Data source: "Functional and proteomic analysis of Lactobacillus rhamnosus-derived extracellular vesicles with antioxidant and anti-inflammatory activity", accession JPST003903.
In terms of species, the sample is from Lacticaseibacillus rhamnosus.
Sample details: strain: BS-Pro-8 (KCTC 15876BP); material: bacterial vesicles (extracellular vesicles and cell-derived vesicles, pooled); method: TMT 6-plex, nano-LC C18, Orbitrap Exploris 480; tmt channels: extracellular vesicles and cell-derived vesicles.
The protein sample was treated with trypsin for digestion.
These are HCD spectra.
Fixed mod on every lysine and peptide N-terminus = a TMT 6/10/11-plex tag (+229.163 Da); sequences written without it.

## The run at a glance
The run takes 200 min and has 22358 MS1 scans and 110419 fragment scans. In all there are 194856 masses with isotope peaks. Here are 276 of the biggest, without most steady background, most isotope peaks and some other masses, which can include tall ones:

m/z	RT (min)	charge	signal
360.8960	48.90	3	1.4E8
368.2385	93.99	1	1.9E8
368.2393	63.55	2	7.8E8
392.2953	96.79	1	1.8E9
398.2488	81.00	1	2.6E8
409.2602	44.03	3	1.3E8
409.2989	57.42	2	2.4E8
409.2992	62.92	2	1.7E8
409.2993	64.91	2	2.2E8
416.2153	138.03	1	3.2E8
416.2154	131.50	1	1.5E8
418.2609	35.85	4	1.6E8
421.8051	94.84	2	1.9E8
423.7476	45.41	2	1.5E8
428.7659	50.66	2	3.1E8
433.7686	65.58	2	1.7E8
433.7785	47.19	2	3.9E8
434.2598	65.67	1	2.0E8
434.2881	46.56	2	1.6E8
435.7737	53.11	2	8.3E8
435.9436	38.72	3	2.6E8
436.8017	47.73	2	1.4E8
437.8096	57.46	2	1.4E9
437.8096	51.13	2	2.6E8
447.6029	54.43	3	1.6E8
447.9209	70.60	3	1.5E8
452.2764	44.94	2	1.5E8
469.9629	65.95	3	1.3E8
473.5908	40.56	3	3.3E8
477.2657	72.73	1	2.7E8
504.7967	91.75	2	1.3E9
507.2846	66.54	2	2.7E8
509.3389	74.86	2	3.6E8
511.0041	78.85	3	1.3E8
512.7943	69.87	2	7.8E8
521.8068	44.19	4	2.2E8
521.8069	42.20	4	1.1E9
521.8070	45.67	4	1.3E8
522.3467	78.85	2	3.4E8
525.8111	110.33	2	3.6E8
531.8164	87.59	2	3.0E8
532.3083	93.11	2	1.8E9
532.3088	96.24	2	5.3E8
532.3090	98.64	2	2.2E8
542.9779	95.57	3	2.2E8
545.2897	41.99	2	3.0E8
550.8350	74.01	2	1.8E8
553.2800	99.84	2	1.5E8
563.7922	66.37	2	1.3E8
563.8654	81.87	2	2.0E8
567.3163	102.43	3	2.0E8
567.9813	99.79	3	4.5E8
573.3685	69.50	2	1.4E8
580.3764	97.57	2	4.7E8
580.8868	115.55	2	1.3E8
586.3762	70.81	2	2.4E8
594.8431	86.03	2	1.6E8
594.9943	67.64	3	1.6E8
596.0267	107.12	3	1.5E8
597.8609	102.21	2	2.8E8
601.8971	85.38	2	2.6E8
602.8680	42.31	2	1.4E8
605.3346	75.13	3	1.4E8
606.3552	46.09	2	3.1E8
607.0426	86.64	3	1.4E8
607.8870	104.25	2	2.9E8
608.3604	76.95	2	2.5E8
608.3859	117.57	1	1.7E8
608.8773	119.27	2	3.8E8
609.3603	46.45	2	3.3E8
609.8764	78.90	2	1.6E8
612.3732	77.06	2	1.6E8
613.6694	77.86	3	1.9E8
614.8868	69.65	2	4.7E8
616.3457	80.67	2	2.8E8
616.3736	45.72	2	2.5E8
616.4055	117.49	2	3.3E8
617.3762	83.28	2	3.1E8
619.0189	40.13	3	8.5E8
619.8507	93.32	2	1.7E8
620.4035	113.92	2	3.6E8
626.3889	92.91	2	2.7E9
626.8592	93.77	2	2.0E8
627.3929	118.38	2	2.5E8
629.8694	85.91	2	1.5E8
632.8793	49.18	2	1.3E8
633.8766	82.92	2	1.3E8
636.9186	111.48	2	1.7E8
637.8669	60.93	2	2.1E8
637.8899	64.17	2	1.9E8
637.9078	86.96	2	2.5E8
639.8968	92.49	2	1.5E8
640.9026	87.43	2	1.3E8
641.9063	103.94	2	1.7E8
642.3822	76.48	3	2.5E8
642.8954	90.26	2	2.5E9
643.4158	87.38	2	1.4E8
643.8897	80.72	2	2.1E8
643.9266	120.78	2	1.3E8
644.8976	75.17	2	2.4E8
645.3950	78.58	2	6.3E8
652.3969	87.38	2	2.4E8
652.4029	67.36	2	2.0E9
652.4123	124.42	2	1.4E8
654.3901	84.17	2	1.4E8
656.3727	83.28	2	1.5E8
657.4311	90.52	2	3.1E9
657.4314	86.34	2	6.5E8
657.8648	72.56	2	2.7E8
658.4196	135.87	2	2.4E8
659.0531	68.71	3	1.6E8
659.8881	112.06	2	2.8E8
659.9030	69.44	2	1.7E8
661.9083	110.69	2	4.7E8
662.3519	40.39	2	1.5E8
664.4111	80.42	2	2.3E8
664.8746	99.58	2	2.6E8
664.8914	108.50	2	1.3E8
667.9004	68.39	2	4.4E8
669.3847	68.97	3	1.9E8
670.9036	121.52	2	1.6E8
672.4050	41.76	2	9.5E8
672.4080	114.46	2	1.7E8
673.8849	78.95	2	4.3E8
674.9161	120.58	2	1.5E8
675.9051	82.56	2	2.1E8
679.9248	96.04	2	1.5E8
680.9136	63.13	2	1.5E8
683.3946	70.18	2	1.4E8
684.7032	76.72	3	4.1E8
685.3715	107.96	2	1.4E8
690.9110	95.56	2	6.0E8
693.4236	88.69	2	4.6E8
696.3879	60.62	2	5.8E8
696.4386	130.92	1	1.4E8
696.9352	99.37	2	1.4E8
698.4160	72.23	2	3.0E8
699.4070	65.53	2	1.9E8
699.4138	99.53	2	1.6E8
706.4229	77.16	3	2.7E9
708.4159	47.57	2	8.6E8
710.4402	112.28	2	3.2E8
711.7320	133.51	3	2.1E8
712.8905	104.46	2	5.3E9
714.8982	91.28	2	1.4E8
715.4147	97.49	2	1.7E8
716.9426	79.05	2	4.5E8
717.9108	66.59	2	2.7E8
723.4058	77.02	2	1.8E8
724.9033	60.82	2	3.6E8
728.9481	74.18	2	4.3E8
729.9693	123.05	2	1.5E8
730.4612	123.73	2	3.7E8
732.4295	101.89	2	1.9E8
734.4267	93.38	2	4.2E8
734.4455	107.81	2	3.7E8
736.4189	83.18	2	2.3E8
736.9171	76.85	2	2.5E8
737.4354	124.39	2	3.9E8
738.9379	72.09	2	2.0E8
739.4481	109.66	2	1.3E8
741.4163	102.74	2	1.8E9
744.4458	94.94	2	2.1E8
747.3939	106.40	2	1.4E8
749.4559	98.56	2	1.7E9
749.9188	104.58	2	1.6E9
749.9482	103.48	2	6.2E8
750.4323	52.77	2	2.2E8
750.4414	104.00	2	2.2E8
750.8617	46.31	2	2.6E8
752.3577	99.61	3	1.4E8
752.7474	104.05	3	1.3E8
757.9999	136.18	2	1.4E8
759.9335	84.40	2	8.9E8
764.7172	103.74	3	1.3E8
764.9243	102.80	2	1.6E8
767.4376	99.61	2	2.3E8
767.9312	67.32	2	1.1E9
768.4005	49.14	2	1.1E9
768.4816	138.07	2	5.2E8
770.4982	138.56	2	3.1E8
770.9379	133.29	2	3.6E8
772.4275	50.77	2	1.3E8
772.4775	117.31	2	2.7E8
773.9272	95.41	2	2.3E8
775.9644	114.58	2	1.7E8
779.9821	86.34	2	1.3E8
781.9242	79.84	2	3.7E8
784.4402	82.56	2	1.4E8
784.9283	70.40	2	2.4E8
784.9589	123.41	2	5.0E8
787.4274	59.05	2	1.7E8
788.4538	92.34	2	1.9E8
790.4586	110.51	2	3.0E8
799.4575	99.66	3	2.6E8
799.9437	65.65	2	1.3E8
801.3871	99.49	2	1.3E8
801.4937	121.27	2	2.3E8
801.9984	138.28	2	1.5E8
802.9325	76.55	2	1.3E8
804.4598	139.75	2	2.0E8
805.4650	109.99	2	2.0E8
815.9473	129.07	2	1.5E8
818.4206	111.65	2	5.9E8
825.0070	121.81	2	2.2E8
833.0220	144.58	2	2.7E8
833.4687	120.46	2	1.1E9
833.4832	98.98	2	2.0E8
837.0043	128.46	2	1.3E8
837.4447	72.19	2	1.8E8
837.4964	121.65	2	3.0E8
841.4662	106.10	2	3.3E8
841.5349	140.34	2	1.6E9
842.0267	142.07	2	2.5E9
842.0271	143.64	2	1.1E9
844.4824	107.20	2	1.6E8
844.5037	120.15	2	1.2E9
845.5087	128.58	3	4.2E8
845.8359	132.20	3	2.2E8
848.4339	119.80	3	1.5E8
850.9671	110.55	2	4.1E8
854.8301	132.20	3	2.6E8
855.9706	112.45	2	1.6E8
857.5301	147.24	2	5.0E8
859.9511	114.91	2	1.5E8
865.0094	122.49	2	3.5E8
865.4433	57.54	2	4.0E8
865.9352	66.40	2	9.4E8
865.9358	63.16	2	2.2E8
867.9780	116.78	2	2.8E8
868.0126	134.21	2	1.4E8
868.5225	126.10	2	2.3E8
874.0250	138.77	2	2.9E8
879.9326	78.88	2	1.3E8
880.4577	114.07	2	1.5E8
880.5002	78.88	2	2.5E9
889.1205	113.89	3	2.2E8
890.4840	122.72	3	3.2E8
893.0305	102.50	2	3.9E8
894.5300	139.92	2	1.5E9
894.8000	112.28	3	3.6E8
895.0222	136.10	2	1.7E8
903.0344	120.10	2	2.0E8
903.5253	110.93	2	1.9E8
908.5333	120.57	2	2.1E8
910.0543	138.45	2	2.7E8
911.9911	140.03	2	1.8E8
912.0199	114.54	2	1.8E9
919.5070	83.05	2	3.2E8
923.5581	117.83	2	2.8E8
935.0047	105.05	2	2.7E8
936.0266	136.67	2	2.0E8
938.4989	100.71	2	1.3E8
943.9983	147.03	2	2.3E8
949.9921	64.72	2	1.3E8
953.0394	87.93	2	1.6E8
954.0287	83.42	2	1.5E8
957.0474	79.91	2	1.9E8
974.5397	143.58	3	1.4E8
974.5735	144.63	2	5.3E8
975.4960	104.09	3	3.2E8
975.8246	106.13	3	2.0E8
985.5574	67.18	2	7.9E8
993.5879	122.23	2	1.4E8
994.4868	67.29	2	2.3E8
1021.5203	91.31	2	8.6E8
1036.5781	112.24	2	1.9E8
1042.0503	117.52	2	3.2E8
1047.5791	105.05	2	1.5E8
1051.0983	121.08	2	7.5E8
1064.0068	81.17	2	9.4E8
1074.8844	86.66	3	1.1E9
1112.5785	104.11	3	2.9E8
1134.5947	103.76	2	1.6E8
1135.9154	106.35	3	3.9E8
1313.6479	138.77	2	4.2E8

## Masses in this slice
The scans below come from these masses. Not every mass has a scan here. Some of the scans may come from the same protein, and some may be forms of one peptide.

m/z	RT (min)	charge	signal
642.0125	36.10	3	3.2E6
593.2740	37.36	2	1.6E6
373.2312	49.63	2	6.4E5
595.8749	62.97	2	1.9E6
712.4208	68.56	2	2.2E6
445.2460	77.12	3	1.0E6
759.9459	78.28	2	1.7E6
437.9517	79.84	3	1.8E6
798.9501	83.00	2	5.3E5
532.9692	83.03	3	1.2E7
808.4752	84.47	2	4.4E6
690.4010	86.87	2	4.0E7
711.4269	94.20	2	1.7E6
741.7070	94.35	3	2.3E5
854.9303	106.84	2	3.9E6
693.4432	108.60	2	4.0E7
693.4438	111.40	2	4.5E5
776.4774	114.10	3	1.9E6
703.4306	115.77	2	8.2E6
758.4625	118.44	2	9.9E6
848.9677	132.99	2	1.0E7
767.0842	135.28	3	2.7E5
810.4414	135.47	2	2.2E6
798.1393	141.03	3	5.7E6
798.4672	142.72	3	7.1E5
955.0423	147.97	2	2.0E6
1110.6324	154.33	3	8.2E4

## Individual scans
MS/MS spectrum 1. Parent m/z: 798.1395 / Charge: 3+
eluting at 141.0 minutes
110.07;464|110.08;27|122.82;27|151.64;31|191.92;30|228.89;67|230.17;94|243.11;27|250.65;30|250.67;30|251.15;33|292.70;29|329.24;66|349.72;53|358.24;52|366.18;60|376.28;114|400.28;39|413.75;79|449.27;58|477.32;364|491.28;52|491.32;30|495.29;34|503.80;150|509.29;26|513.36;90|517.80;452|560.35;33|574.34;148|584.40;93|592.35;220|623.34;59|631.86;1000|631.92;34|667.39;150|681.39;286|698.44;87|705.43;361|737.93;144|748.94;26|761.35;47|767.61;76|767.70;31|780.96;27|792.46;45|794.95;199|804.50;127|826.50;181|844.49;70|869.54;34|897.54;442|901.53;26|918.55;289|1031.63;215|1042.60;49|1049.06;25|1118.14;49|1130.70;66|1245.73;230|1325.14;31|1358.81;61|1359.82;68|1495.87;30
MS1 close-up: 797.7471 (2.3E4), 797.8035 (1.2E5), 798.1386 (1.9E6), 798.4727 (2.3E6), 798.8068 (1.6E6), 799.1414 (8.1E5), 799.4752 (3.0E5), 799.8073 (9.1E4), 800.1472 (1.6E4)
Annotated peaks:
376.28	y1
477.32	y2
592.35	y3
705.43	y4
804.50	y5
918.55	y6
1031.63	y7
1130.70	y8
1245.73	y9
1358.81	y10
1495.87	y11
329.24	b1
400.28	b2
513.36	b3
584.40	b4
698.44	b5
826.50	b6
897.54	b7
517.80	b8++
574.34	b9++
631.86	b10++
681.39	b11++
737.93	b12++
794.95	b13++
844.49	b14++
901.53	y6-NH3
509.29	b8-NH3++
623.34	b10-NH3++
869.54	a7
792.46	parent-NH3+++
243.11	internal-NQ
251.15	internal-HL
366.18	internal-HLD
110.07	imm. H
230.17	tag ion
1359.82	y10 isotope
Ranked matches: {"VALANQAHLDVLNVLDTK": 0.99}
From: Universal stress protein (BWR10_10580, A0A0D6U631)

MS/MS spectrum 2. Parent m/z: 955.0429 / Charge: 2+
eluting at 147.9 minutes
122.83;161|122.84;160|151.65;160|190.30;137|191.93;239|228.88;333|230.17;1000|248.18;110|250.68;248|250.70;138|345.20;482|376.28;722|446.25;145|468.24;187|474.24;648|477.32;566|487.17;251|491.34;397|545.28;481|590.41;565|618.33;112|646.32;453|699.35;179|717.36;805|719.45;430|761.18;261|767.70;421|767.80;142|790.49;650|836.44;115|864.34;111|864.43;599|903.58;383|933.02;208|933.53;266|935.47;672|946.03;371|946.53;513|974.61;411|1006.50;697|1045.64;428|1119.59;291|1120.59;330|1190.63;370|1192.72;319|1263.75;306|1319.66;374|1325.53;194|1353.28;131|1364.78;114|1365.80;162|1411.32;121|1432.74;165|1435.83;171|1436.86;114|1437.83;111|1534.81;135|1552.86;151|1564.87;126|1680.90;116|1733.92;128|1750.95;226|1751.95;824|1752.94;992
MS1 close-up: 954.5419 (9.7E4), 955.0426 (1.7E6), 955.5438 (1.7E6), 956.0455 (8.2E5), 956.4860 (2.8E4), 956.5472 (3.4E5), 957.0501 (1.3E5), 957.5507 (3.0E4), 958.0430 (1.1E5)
Annotated peaks:
376.28	y1
477.32	y2
590.41	y3
719.45	y4
790.49	y5
903.58	y6
974.61	y7
1045.64	y8
1192.72	y9
1263.75	y10
1435.83	y12
1564.87	y13
345.20	b1
474.24	b2
545.28	b3
646.32	b4
717.36	b5
864.43	b6
935.47	b7
1006.50	b8
1119.59	b9
1190.63	b10
1319.66	b11
699.35	b5-H2O
446.25	a2
618.33	a4
836.44	a6
946.03	parent-H2O++
946.53	parent-NH3++
230.17	tag ion
1120.59	b9 isotope
Ranked matches: {"DEATAFAALAELTK": 0.99}
From: N-acetyltransferase (BWR10_06585, A0A0D6U4V8)

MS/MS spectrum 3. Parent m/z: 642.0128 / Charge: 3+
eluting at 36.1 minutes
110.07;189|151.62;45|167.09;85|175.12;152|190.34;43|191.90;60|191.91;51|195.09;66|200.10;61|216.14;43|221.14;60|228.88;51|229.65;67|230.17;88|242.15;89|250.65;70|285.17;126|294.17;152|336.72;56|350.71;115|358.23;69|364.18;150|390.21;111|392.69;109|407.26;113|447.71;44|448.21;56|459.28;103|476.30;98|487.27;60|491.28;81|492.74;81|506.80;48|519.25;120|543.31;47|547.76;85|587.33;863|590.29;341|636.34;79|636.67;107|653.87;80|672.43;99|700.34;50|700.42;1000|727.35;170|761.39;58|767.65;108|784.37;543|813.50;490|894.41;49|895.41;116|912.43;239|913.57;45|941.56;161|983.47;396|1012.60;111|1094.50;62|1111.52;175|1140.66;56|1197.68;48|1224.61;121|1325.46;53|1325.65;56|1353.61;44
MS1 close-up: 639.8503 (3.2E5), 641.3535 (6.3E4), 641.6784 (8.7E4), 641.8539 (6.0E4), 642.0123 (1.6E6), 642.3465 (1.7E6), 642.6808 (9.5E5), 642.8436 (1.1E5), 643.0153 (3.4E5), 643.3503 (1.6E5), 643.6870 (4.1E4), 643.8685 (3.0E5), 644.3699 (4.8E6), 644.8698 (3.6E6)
Annotated peaks:
175.12	y1
390.21	y3
519.25	y4
590.29	y5
727.35	y6
364.18	y6++
784.37	y7
392.69	y7++
912.43	y8
983.47	y9
1111.52	y10
1224.61	y11
358.23	b1
459.28	b2
587.33	b3
700.42	b4
813.50	b5
941.56	b6
1012.60	b7
1140.66	b8
1197.68	b9
285.17	y2-H2O
894.41	y8-H2O
895.41	y8-NH3
447.71	y8-H2O++
448.21	y8-NH3++
1094.50	y10-NH3
547.76	y10-NH3++
672.43	a4
913.57	a6
636.34	parent-NH3+++
167.09	internal-GH-CO
195.09	internal-GH
200.10	internal-QA
242.15	internal-QI
110.07	imm. H
230.17	tag ion
636.67	parent-NH3+++ isotope
Ranked matches: {"QTQILQAQGHAESQR": 0.99}
From: SPFH/Band 7/PHB domain protein (BWR10_05005, A0A0E3D2H9)

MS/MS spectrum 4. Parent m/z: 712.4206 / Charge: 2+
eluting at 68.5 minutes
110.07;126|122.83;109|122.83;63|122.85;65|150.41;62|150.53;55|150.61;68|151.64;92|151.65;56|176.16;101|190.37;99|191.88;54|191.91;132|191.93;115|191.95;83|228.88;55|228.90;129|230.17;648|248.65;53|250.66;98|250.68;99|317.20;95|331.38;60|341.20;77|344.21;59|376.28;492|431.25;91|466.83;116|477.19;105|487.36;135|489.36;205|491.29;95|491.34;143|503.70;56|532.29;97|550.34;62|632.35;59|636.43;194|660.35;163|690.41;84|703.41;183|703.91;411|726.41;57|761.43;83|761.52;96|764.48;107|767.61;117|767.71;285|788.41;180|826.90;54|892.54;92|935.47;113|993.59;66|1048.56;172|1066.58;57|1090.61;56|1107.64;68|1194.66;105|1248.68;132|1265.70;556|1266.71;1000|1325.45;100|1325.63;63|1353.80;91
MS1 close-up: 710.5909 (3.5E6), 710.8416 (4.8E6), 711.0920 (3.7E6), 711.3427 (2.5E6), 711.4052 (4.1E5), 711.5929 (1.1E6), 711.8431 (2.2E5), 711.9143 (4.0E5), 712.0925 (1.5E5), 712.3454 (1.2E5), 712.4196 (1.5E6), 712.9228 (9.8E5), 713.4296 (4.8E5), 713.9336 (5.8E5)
Annotated peaks:
376.28	y1
489.36	y2
636.43	y3
764.48	y4
892.54	y5
993.59	y6
1107.64	y7
317.20	b1
431.25	b2
532.29	b3
660.35	b4
788.41	b5
935.47	b6
1048.56	b7
1090.61	y7-NH3
632.35	a4
703.41	parent-H2O++
703.91	parent-NH3++
230.17	tag ion
Ranked matches: {"SNTQQFLK": 0.99}
From: General stress protein 14 (ywrO, A0A6N2Y1C2)

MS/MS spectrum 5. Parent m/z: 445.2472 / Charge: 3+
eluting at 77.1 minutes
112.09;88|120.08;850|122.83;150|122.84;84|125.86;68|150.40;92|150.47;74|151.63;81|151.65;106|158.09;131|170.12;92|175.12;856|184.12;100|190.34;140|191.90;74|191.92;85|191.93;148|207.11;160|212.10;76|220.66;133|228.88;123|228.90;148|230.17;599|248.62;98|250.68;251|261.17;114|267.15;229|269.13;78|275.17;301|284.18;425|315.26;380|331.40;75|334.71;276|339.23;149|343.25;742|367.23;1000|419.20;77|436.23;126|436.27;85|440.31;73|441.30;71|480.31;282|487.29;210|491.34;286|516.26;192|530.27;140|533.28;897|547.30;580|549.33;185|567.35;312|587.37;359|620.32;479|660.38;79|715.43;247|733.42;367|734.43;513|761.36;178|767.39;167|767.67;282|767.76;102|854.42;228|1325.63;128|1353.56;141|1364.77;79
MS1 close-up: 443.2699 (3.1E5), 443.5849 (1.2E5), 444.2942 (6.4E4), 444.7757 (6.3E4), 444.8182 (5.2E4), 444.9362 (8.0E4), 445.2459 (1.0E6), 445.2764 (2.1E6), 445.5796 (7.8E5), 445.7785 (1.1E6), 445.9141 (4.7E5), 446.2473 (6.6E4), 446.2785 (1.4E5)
Annotated peaks:
175.12	y1
436.23	y3
533.28	y4
267.15	y4++
620.32	y5
767.39	y6
854.42	y7
367.23	b1
184.12	b1++
480.31	b2
567.35	b3
284.18	b3++
158.09	y1-NH3
419.20	y3-NH3
516.26	y4-NH3
549.33	b3-H2O
275.17	b3-H2O++
339.23	a1
212.10	internal-PN
112.09	imm. R-NH3
120.08	imm. F
230.17	tag ion
Ranked matches: {"HLSFSPNFR": 0.99}
From: N-acetyltransferase (BWR10_06585, A0A0D6U4V8)

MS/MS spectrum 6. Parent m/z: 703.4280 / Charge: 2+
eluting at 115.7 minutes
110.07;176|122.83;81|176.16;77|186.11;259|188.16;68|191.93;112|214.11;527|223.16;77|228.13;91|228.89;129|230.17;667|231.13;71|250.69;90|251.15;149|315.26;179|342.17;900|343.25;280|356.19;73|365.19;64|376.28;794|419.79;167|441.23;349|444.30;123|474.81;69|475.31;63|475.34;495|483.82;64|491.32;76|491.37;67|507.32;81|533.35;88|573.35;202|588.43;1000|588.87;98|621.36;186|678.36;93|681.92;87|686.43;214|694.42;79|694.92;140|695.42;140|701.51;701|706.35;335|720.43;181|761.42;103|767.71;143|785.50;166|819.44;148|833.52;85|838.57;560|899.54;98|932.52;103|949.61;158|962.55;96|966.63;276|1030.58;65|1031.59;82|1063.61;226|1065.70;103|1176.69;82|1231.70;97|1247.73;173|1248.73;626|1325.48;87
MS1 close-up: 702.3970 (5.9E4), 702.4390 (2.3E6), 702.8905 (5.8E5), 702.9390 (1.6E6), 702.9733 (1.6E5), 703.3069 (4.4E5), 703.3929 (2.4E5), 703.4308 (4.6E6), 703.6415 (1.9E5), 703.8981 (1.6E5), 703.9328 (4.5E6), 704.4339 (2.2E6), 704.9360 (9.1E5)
Annotated peaks:
376.28	y1
507.32	y2
621.36	y3
720.43	y4
833.52	y5
962.55	y6
1063.61	y7
343.25	b1
444.30	b2
573.35	b3
686.43	b4
785.50	b5
899.54	b6
1030.58	b7
315.26	a1
694.42	parent-H2O++
694.92	parent-NH3++
230.17	tag ion
695.42	parent-NH3++ isotope
1031.59	b7 isotope
Ranked matches: {"ITEIVNMK": 0.99}
From: SPFH/Band 7/PHB domain protein (BWR10_05005, A0A0E3D2H9)

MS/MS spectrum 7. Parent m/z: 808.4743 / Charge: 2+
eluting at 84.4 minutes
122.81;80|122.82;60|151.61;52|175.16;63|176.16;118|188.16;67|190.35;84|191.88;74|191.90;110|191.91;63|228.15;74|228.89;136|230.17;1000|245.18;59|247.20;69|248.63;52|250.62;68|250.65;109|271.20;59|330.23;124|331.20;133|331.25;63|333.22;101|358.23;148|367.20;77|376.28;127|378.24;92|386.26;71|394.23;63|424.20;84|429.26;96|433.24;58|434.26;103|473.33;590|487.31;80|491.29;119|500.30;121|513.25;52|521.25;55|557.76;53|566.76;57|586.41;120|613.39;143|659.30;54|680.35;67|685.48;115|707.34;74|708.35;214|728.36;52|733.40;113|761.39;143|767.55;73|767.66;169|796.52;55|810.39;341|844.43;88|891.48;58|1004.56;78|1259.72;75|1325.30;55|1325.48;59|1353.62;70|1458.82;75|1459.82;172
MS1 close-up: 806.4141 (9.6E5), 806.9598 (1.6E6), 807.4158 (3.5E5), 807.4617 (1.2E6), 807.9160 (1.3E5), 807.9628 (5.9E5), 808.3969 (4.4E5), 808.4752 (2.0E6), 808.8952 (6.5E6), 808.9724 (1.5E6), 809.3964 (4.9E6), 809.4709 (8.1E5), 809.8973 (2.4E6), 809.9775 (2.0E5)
Annotated peaks:
376.28	y1
358.23	b1
429.26	b2
500.30	b3
613.39	b4
330.23	a1
230.17	tag ion
Ranked matches: {"QAAILEAEANK": 0.90}
From: SPFH/Band 7/PHB domain protein (BWR10_05005, A0A0E3D2H9)

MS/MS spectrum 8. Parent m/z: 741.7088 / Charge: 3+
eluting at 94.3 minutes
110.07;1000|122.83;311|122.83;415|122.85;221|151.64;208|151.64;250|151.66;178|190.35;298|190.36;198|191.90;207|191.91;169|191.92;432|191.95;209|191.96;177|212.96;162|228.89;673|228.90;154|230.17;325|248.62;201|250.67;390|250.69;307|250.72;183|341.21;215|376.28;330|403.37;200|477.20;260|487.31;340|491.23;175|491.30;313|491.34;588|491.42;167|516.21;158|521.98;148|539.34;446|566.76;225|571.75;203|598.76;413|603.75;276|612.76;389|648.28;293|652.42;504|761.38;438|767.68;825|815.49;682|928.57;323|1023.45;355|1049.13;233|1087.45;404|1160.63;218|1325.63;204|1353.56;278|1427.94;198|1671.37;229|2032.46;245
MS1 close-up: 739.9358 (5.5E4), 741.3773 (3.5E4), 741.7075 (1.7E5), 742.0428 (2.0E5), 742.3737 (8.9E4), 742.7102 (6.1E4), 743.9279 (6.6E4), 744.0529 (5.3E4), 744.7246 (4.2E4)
Annotated peaks:
376.28	y1
539.34	y2
652.42	y3
815.49	y4
928.57	y5
1087.45	b7
612.76	b8++
648.28	b9++
1023.45	b7-CH4SO
603.75	b8-H2O++
110.07	imm. H
230.17	tag ion
Ranked matches: {"M(+15.99)YTEDDSHALYLYK": 0.99}
From: N-acetyltransferase (BWR10_06585, A0A0D6U4V8)

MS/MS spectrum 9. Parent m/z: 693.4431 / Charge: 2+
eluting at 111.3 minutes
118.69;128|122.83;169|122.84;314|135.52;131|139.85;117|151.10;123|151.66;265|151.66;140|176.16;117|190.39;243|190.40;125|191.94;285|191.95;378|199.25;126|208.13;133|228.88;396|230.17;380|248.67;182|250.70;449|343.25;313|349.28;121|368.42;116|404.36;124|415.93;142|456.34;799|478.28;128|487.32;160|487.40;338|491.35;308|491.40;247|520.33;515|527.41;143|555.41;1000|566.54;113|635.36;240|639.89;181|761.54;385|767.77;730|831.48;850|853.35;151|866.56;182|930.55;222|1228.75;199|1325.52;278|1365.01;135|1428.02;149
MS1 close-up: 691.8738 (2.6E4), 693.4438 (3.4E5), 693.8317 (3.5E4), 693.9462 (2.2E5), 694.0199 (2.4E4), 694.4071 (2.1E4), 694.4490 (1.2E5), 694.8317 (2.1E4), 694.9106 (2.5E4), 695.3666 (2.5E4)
Annotated peaks:
520.33	y3
635.36	y4
831.48	y6
930.55	y7
343.25	b1
456.34	b2
555.41	b3
866.56	b6
527.41	a3
230.17	tag ion
Ranked matches: {"LLVPVDGSK": 0.98}
From: Universal stress protein (BWR10_10580, A0A0D6U631)

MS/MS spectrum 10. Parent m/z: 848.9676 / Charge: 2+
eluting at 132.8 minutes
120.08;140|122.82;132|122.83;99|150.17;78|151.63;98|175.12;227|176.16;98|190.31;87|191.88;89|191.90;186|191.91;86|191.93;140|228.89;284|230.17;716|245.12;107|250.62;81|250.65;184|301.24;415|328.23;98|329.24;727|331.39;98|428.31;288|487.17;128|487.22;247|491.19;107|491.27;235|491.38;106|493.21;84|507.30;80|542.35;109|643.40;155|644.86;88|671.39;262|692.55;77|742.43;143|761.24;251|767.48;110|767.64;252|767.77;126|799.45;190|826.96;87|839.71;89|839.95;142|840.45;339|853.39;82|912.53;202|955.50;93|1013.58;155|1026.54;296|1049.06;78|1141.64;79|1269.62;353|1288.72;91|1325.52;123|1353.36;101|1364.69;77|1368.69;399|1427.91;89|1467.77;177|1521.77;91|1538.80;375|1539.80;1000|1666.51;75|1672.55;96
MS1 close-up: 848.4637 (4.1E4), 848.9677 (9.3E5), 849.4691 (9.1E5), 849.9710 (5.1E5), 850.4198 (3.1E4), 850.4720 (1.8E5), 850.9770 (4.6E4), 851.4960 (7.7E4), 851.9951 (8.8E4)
Annotated peaks:
175.12	y1
955.50	y8
1026.54	y9
1269.62	y11
1368.69	y12
329.24	b1
428.31	b2
542.35	b3
671.39	b4
742.43	b5
799.45	b6
912.53	b7
1013.58	b8
1141.64	b9
1288.72	b10
245.12	y2-NH3
301.24	a1
643.40	a4
839.95	parent-H2O++
840.45	parent-NH3++
120.08	imm. F
230.17	tag ion
Ranked matches: {"VVNEAGLTQFFSR": 0.99}
From: Uncharacterized protein (BWR10_08335, A0A171J878)

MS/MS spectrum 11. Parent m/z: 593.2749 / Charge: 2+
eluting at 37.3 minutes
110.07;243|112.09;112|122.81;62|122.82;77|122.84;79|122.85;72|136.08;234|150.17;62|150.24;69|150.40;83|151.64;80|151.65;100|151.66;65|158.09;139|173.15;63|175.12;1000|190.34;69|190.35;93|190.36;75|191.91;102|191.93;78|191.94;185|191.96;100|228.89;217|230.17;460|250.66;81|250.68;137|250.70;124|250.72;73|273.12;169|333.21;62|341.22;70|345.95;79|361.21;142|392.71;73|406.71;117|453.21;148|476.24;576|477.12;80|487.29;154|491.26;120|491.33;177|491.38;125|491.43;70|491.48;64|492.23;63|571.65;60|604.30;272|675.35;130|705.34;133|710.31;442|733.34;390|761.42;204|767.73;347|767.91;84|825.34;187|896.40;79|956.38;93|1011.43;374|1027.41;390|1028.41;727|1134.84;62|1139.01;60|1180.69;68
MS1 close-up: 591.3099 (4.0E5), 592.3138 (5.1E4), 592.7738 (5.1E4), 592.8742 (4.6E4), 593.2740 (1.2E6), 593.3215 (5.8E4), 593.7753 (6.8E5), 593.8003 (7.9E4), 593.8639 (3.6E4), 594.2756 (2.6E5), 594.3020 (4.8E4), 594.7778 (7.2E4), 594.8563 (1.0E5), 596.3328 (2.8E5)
Annotated peaks:
175.12	y1
453.21	y3
710.31	y5
825.34	y6
361.21	b1
476.24	b2
604.30	b3
733.34	b4
896.40	b5
1011.43	b6
158.09	y1-NH3
273.12	y2-NH3
333.21	a1
705.34	a4
112.09	imm. R-NH3
136.08	imm. Y
230.17	tag ion
Ranked matches: {"MDQEYDR": 0.99}
From: Universal stress protein (BWR10_10580, A0A0D6U631)

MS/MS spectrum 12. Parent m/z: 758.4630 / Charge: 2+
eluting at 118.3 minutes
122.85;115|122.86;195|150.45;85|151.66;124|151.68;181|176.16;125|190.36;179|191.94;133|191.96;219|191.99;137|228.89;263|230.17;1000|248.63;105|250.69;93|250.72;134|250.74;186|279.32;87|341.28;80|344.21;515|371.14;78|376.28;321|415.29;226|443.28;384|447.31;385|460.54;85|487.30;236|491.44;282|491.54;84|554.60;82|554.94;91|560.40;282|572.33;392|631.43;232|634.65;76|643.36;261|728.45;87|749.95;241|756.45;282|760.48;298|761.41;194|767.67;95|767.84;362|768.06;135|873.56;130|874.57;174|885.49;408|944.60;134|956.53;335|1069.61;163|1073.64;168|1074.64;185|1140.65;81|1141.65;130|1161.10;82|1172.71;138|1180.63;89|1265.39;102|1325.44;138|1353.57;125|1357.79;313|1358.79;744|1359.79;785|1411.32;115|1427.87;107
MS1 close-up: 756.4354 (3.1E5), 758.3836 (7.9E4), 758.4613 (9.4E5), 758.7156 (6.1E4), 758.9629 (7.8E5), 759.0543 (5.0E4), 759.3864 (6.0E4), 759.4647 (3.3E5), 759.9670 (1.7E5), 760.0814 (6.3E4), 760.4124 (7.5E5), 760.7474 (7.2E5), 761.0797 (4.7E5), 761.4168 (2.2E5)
Annotated peaks:
376.28	y1
447.31	y2
560.40	y3
631.43	y4
760.48	y5
873.56	y6
944.60	y7
1073.64	y8
1172.71	y9
344.21	b1
443.28	b2
572.33	b3
643.36	b4
756.45	b5
885.49	b6
956.53	b7
1069.61	b8
1140.65	b9
415.29	a2
728.45	a5
749.95	parent-NH3++
230.17	tag ion
1074.64	y8 isotope
Ranked matches: {"NVEALEALAK": 0.99}
From: SPFH/Band 7/PHB domain protein (BWR10_05005, A0A0E3D2H9)

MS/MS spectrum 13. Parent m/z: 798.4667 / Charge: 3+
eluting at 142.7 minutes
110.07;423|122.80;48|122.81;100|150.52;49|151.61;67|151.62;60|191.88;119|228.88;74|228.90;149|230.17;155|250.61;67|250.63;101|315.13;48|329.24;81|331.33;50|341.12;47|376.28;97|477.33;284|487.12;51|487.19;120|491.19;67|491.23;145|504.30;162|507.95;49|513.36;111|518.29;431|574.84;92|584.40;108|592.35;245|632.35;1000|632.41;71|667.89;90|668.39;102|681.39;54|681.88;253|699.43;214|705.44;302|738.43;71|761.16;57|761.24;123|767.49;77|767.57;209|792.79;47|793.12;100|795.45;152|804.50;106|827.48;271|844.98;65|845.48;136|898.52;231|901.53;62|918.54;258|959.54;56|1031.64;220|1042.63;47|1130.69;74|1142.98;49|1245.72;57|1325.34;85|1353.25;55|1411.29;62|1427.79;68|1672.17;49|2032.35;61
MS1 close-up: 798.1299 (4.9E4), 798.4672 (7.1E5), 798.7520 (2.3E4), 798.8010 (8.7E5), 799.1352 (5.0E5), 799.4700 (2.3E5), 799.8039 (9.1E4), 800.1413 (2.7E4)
Relative to scan 1, the neutral mass is about 0.98 Da heavier. The peaks in common include scan 1's y2, y3, y4, y5, y6, y7, y8 and y9. Moved by the same mass, divided by the ion's charge: that scan's b5 to 699.43, b6 to 827.48, b7 to 898.52, b8++ to 518.29, b9++ to 574.84.
Annotated peaks:
376.28	y1
477.33	y2
592.35	y3
705.44	y4
804.50	y5
918.54	y6
1031.64	y7
1130.69	y8
1245.72	y9
329.24	b1
513.36	b3
584.40	b4
699.43	b5
827.48	b6
898.52	b7
518.29	b8++
574.84	b9++
632.35	b10++
681.88	b11++
738.43	b12++
795.45	b13++
844.98	b14++
901.53	b15++
792.79	parent-NH3+++
315.13	internal-AN(+0.98)Q
110.07	imm. H
230.17	tag ion
793.12	parent-NH3+++ isotope
Ranked matches: {"VALAN(+0.98)QAHLDVLNVLDTK": 0.99}
From: Universal stress protein (BWR10_10580, A0A0D6U631)

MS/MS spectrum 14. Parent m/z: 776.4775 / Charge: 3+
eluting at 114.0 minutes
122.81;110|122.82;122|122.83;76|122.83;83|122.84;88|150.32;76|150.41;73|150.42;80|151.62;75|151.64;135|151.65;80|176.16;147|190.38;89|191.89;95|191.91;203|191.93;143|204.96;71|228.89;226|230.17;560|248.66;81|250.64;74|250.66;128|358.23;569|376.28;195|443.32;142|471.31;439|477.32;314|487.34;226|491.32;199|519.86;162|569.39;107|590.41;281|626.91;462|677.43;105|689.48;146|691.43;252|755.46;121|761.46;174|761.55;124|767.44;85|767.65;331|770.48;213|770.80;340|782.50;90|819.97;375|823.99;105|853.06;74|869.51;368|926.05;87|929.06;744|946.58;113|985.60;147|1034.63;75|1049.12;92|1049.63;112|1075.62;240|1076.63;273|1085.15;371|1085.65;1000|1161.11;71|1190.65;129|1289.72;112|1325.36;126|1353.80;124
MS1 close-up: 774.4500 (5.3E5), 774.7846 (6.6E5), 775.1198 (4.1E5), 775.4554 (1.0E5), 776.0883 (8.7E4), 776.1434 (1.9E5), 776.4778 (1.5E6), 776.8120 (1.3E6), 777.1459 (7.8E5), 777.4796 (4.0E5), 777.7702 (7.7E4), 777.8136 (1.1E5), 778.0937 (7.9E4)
Annotated peaks:
376.28	y1
477.32	y2
590.41	y3
689.48	y4
946.58	y6
1075.62	y7
1190.65	y8
1289.72	y9
823.99	y10++
929.06	y12++
985.60	y13++
358.23	b1
471.31	b2
519.86	b5++
569.39	b6++
626.91	b7++
691.43	b8++
755.46	b9++
819.97	b10++
869.51	b11++
926.05	b12++
443.32	a2
770.48	parent-H2O+++
770.80	parent-NH3+++
782.50	internal-PLKVD
230.17	tag ion
1076.63	y7 isotope
Ranked matches: {"QIPLKVDEQEVITK": 0.99}
From: SPFH/Band 7/PHB domain protein (BWR10_05005, A0A0E3D2H9)

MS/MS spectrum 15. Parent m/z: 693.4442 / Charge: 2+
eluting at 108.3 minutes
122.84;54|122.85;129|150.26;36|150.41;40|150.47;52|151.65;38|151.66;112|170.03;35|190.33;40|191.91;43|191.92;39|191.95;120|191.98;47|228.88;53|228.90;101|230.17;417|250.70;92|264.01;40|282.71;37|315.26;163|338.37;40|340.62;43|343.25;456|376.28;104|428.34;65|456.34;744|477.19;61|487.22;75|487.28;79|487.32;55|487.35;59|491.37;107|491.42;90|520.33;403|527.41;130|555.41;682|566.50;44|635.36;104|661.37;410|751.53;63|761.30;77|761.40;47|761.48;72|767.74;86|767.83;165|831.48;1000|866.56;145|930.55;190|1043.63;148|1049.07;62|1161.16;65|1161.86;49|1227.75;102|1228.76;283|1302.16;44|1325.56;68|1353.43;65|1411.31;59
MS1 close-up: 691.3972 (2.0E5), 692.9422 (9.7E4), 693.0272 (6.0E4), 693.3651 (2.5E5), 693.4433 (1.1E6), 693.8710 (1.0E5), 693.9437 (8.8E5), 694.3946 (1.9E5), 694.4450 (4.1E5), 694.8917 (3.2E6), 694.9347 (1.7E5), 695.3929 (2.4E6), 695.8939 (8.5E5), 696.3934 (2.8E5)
Same precursor as scan 9, but 3 min earlier. Shared peaks include that scan's b1, b2, b3, b6, y3, y4, y6 and y7.
Annotated peaks:
376.28	y1
520.33	y3
635.36	y4
831.48	y6
930.55	y7
1043.63	y8
343.25	b1
456.34	b2
555.41	b3
751.53	b5
866.56	b6
315.26	a1
428.34	a2
527.41	a3
230.17	tag ion
Ranked matches: {"LLVPVDGSK": 0.99}
From: Universal stress protein (BWR10_10580, A0A0D6U631)

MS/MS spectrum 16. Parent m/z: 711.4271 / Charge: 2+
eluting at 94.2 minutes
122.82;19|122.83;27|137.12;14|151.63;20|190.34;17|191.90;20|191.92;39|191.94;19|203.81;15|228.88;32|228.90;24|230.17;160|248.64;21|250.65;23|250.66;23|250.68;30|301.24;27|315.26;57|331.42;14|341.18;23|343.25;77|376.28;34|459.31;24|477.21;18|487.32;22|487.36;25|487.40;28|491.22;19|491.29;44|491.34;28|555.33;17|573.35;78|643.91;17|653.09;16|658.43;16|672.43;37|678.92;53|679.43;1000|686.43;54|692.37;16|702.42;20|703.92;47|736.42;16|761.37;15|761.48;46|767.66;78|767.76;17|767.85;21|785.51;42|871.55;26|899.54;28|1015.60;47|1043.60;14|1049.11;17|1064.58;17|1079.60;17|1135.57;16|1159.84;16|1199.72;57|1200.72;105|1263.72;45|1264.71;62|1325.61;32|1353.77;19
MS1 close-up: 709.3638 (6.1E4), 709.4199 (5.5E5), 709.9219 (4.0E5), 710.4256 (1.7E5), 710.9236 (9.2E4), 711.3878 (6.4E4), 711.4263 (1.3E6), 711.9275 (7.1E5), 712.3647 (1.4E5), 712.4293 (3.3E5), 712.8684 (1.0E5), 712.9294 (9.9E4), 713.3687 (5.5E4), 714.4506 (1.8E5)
Against scan 6, the neutral mass is about 16.00 Da heavier. Recurring here: that scan's b1, b3, b4, b5, b6 and y1. Moved by the same mass: scan 6's y4 to 736.42, y7 to 1079.60.
Annotated peaks:
376.28	y1
736.42	y4
1079.60	y7
343.25	b1
573.35	b3
686.43	b4
785.51	b5
899.54	b6
459.31	y2-CH4SO
672.43	y4-CH4SO
1015.60	y7-CH4SO
555.33	b3-H2O
315.26	a1
658.43	a4
871.55	a6
679.43	parent-CH4SO++
702.42	parent-H2O++
230.17	tag ion
Ranked matches: {"ITEIVNM(+15.99)K": 0.90}
From: SPFH/Band 7/PHB domain protein (BWR10_05005, A0A0E3D2H9)

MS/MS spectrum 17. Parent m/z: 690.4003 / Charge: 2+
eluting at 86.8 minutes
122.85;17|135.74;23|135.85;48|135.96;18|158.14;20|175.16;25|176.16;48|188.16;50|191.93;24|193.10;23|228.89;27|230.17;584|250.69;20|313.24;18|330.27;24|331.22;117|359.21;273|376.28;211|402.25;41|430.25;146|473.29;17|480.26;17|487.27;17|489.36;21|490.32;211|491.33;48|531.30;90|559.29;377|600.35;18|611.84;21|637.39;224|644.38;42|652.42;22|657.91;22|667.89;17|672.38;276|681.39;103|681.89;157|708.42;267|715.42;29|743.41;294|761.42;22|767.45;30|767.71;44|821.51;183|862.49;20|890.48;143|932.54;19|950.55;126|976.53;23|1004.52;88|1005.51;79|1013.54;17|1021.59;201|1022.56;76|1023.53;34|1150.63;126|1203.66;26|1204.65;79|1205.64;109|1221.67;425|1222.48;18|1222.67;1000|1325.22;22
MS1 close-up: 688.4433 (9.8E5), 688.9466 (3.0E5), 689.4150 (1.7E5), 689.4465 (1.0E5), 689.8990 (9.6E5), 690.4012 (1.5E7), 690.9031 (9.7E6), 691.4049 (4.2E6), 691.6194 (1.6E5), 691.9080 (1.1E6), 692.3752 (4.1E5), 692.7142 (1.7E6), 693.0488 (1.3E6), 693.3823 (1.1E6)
Annotated peaks:
376.28	y1
490.32	y2
637.39	y3
708.42	y4
821.51	y5
950.55	y6
1021.59	y7
359.21	b1
430.25	b2
559.29	b3
672.38	b4
743.41	b5
890.48	b6
1004.52	b7
473.29	y2-NH3
932.54	y6-H2O
331.22	a1
402.25	a2
531.30	a3
644.38	a4
715.42	a5
862.49	a6
976.53	a7
681.39	parent-H2O++
681.89	parent-NH3++
230.17	tag ion
Ranked matches: {"EAELAFNK": 0.99}
From: Universal stress protein (BWR10_10580, A0A0D6U631)

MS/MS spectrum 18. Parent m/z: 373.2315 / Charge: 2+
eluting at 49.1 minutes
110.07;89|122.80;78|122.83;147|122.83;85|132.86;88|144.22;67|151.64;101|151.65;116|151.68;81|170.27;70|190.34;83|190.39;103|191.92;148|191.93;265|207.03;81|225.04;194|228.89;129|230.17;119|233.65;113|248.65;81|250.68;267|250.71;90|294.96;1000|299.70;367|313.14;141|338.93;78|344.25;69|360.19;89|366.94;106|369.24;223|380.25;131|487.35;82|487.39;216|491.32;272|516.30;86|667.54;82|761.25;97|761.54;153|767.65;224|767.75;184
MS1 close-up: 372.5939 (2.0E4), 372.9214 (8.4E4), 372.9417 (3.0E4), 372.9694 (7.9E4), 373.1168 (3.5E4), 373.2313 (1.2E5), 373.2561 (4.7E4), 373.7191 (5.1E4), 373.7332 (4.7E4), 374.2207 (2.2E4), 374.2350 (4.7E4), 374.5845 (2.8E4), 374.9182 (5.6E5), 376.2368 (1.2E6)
Annotated peaks: no assignments
Ranked matches: not identified

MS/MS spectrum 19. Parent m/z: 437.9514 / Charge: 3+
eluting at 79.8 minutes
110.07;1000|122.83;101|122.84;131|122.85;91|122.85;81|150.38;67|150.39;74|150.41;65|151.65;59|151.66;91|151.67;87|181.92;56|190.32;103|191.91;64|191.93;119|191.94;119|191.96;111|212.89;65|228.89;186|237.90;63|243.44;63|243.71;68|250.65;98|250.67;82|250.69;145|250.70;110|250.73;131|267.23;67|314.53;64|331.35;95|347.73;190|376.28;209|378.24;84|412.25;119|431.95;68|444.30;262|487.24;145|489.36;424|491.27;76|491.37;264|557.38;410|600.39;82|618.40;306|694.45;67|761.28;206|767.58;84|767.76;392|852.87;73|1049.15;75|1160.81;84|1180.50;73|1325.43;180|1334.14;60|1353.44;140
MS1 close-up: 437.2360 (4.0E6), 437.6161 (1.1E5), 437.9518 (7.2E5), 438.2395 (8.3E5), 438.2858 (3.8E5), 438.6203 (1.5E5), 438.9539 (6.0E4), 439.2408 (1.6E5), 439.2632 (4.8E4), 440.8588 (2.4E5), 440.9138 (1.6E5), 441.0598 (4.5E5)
Annotated peaks:
376.28	y1
489.36	y2
618.40	y3
378.24	y4++
444.30	b2
557.38	b3
694.45	b4
347.73	b4++
412.25	b5++
600.39	y3-H2O
431.95	parent-H2O+++
110.07	imm. H
Ranked matches: {"LTLHELK": 0.98}
From: General stress protein 14 (ywrO, A0A6N2Y1C2)

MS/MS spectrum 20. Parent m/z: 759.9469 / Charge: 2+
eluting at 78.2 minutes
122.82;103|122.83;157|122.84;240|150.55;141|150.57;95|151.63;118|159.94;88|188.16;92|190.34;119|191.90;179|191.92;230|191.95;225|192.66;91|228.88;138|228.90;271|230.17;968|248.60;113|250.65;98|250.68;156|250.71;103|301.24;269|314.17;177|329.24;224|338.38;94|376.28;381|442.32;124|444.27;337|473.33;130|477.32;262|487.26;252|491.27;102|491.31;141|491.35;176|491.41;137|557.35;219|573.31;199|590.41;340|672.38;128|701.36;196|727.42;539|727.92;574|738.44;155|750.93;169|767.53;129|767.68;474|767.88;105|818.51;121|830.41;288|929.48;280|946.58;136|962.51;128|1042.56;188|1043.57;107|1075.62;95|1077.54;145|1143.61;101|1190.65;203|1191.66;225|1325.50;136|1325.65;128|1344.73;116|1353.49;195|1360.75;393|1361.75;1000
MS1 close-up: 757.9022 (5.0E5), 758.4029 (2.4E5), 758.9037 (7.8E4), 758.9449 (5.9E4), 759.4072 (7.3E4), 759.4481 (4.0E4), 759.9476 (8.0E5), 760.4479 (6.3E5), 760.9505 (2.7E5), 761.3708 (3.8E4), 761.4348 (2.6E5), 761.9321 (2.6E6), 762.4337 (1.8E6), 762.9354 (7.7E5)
Relative to scan 14, this peptide measures about 808.53 Da lighter. Recurring here: scan 14's y1, y2, y3, y6, y7 and y8.
Annotated peaks:
376.28	y1
477.32	y2
590.41	y3
818.51	y5
946.58	y6
1075.62	y7
1190.65	y8
329.24	b1
444.27	b2
573.31	b3
701.36	b4
830.41	b5
929.48	b6
1042.56	b7
1143.61	b8
301.24	a1
750.93	parent-H2O++
230.17	tag ion
1191.66	y8 isotope
Ranked matches: {"VDEQEVITK": 0.99}
From: SPFH/Band 7/PHB domain protein (BWR10_05005, A0A0E3D2H9)

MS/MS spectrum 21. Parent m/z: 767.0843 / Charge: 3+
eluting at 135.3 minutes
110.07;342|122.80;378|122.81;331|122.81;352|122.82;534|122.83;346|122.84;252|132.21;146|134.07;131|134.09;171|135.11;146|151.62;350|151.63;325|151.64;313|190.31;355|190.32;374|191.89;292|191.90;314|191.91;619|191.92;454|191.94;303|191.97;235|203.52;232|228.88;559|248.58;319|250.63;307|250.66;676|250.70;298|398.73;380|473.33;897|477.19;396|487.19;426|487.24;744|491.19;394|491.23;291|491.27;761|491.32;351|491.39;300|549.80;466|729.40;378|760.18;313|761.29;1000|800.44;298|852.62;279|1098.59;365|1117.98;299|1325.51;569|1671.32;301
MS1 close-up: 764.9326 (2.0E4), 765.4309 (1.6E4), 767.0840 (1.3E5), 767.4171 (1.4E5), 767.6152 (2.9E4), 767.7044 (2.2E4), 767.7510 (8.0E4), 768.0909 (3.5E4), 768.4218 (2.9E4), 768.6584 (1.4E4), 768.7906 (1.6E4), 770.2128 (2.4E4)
Annotated peaks:
473.33	y2
398.73	y5++
729.40	b5
800.44	b6
1098.59	b9
110.07	imm. H
Ranked matches: {"AELADALNAYIEHDAPK": 0.75}
From: Lactate utilization protein C (E6L36_04410, A0AB74IAK3), if the peptide is right

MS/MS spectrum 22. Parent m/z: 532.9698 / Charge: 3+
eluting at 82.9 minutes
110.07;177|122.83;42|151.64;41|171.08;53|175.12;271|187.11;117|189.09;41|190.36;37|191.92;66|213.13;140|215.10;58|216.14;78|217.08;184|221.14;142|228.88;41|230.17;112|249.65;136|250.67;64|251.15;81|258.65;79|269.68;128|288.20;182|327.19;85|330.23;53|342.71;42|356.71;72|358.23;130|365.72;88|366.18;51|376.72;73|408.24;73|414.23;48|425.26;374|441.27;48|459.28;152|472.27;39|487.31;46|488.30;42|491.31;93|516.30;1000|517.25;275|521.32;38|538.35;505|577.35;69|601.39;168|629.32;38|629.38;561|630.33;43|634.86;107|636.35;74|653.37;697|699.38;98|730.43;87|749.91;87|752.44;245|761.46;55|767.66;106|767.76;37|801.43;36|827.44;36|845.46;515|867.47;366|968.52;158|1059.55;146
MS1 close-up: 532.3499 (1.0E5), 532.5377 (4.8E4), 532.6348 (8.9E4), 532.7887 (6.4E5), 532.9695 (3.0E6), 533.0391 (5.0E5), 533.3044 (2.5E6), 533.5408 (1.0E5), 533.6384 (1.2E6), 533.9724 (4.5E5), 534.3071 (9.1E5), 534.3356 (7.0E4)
Annotated peaks:
175.12	y1
288.20	y2
425.26	y3
213.13	y3++
538.35	y4
269.68	y4++
653.37	y5
327.19	y5++
752.44	y6
376.72	y6++
867.47	y7
968.52	y8
358.23	b1
459.28	b2
516.30	b3
629.38	b4
730.43	b5
845.46	b6
1059.55	b8
408.24	y3-NH3
521.32	y4-NH3
636.35	y5-NH3
441.27	b2-H2O
827.44	b6-H2O
330.23	a1
488.30	a3
601.39	a4
187.11	internal-DV-CO
189.09	internal-TD-CO
215.10	internal-DV
217.08	internal-TD
251.15	internal-IH
366.18	internal-DIH
110.07	imm. H
230.17	tag ion
Ranked matches: {"QTGLTDVDIHIR": 0.99}
From: Universal stress protein (BWR10_10580, A0A0D6U631)

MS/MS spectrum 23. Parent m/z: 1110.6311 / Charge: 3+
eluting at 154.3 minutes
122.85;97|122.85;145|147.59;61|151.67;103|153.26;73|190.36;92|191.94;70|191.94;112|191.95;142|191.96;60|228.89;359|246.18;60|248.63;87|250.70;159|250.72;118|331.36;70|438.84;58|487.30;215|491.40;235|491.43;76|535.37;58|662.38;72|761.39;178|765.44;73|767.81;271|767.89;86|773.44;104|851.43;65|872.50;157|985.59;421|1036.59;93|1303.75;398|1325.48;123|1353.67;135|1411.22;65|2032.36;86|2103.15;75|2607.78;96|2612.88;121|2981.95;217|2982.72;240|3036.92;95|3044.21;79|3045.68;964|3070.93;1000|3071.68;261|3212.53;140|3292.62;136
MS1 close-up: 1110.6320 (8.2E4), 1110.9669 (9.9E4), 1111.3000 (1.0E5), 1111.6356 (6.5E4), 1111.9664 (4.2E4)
Annotated peaks:
765.44	y4
1036.59	y7
1303.75	y10
773.44	b6
872.50	b7
985.59	b8
487.30	y2-NH3
Ranked matches: {"GTANTVVLPSTAIDSLGSLPAVGTLFNQK": 0.60}
From: SPFH/Band 7/PHB domain protein (BWR10_05005, A0A0E3D2H9), if the peptide is right

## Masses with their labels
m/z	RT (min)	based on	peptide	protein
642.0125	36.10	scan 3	QTQILQAQGHAESQR	SPFH/Band 7/PHB domain protein (A0A0E3D2H9)
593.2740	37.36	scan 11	MDQEYDR	Universal stress protein (A0A0D6U631)
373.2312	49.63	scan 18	unknown	-
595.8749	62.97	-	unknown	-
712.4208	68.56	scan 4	SNTQQFLK	ywrO
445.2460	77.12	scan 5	HLSFSPNFR	N-acetyltransferase (A0A0D6U4V8)
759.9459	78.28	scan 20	VDEQEVITK	SPFH/Band 7/PHB domain protein (A0A0E3D2H9)
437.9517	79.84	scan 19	LTLHELK	ywrO
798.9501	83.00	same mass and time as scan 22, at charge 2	QTGLTDVDIHIR	Universal stress protein (A0A0D6U631)
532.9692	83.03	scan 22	QTGLTDVDIHIR	Universal stress protein (A0A0D6U631)
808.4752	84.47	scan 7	QAAILEAEANK	SPFH/Band 7/PHB domain protein (A0A0E3D2H9)
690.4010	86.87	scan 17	EAELAFNK	Universal stress protein (A0A0D6U631)
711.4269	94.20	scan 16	ITEIVNM(+15.99)K	SPFH/Band 7/PHB domain protein (A0A0E3D2H9)
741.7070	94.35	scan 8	M(+15.99)YTEDDSHALYLYK	N-acetyltransferase (A0A0D6U4V8)
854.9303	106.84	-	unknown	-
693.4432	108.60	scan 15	LLVPVDGSK	Universal stress protein (A0A0D6U631)
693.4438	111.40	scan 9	LLVPVDGSK	Universal stress protein (A0A0D6U631)
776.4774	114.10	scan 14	QIPLKVDEQEVITK	SPFH/Band 7/PHB domain protein (A0A0E3D2H9)
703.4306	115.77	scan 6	ITEIVNMK	SPFH/Band 7/PHB domain protein (A0A0E3D2H9)
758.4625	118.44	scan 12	NVEALEALAK	SPFH/Band 7/PHB domain protein (A0A0E3D2H9)
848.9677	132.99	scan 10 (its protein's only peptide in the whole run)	VVNEAGLTQFFSR	Uncharacterized protein (A0A171J878) (rests on one peptide)
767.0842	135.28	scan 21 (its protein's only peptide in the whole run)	AELADALNAYIEHDAPK (uncertain)	Lactate utilization protein C (A0AB74IAK3), if the peptide is right (rests on one peptide)
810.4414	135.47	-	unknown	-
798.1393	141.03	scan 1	VALANQAHLDVLNVLDTK	Universal stress protein (A0A0D6U631)
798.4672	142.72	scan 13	VALAN(+0.98)QAHLDVLNVLDTK	Universal stress protein (A0A0D6U631)
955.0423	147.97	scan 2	DEATAFAALAELTK	N-acetyltransferase (A0A0D6U4V8)
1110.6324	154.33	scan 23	GTANTVVLPSTAIDSLGSLPAVGTLFNQK (uncertain)	SPFH/Band 7/PHB domain protein (A0A0E3D2H9), if the peptide is right

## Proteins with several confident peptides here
- Scans 1, 9, 11, 13, 15, 17 and 22: 5 peptides of Universal stress protein (BWR10_10580, A0A0D6U631). These scans cover residues 1-24, 28-45 and 80-91 of its 148 residues.
- Scans 2, 5 and 8: 3 peptides of N-acetyltransferase (BWR10_06585, A0A0D6U4V8). These scans cover residues 35-48 and 70-92 of its 128 residues.
- Scans 3, 6, 7, 12, 14, 16 and 20: 6 peptides of SPFH/Band 7/PHB domain protein (BWR10_05005, A0A0E3D2H9). These scans cover residues 59-80, 209-234 and 263-272 of its 310 residues. Scan 23 may belong here too.
- Scans 4 and 19: 2 peptides of General stress protein 14 (ywrO, A0A6N2Y1C2). These scans cover residues 32-39 and 228-234 of its 239 residues.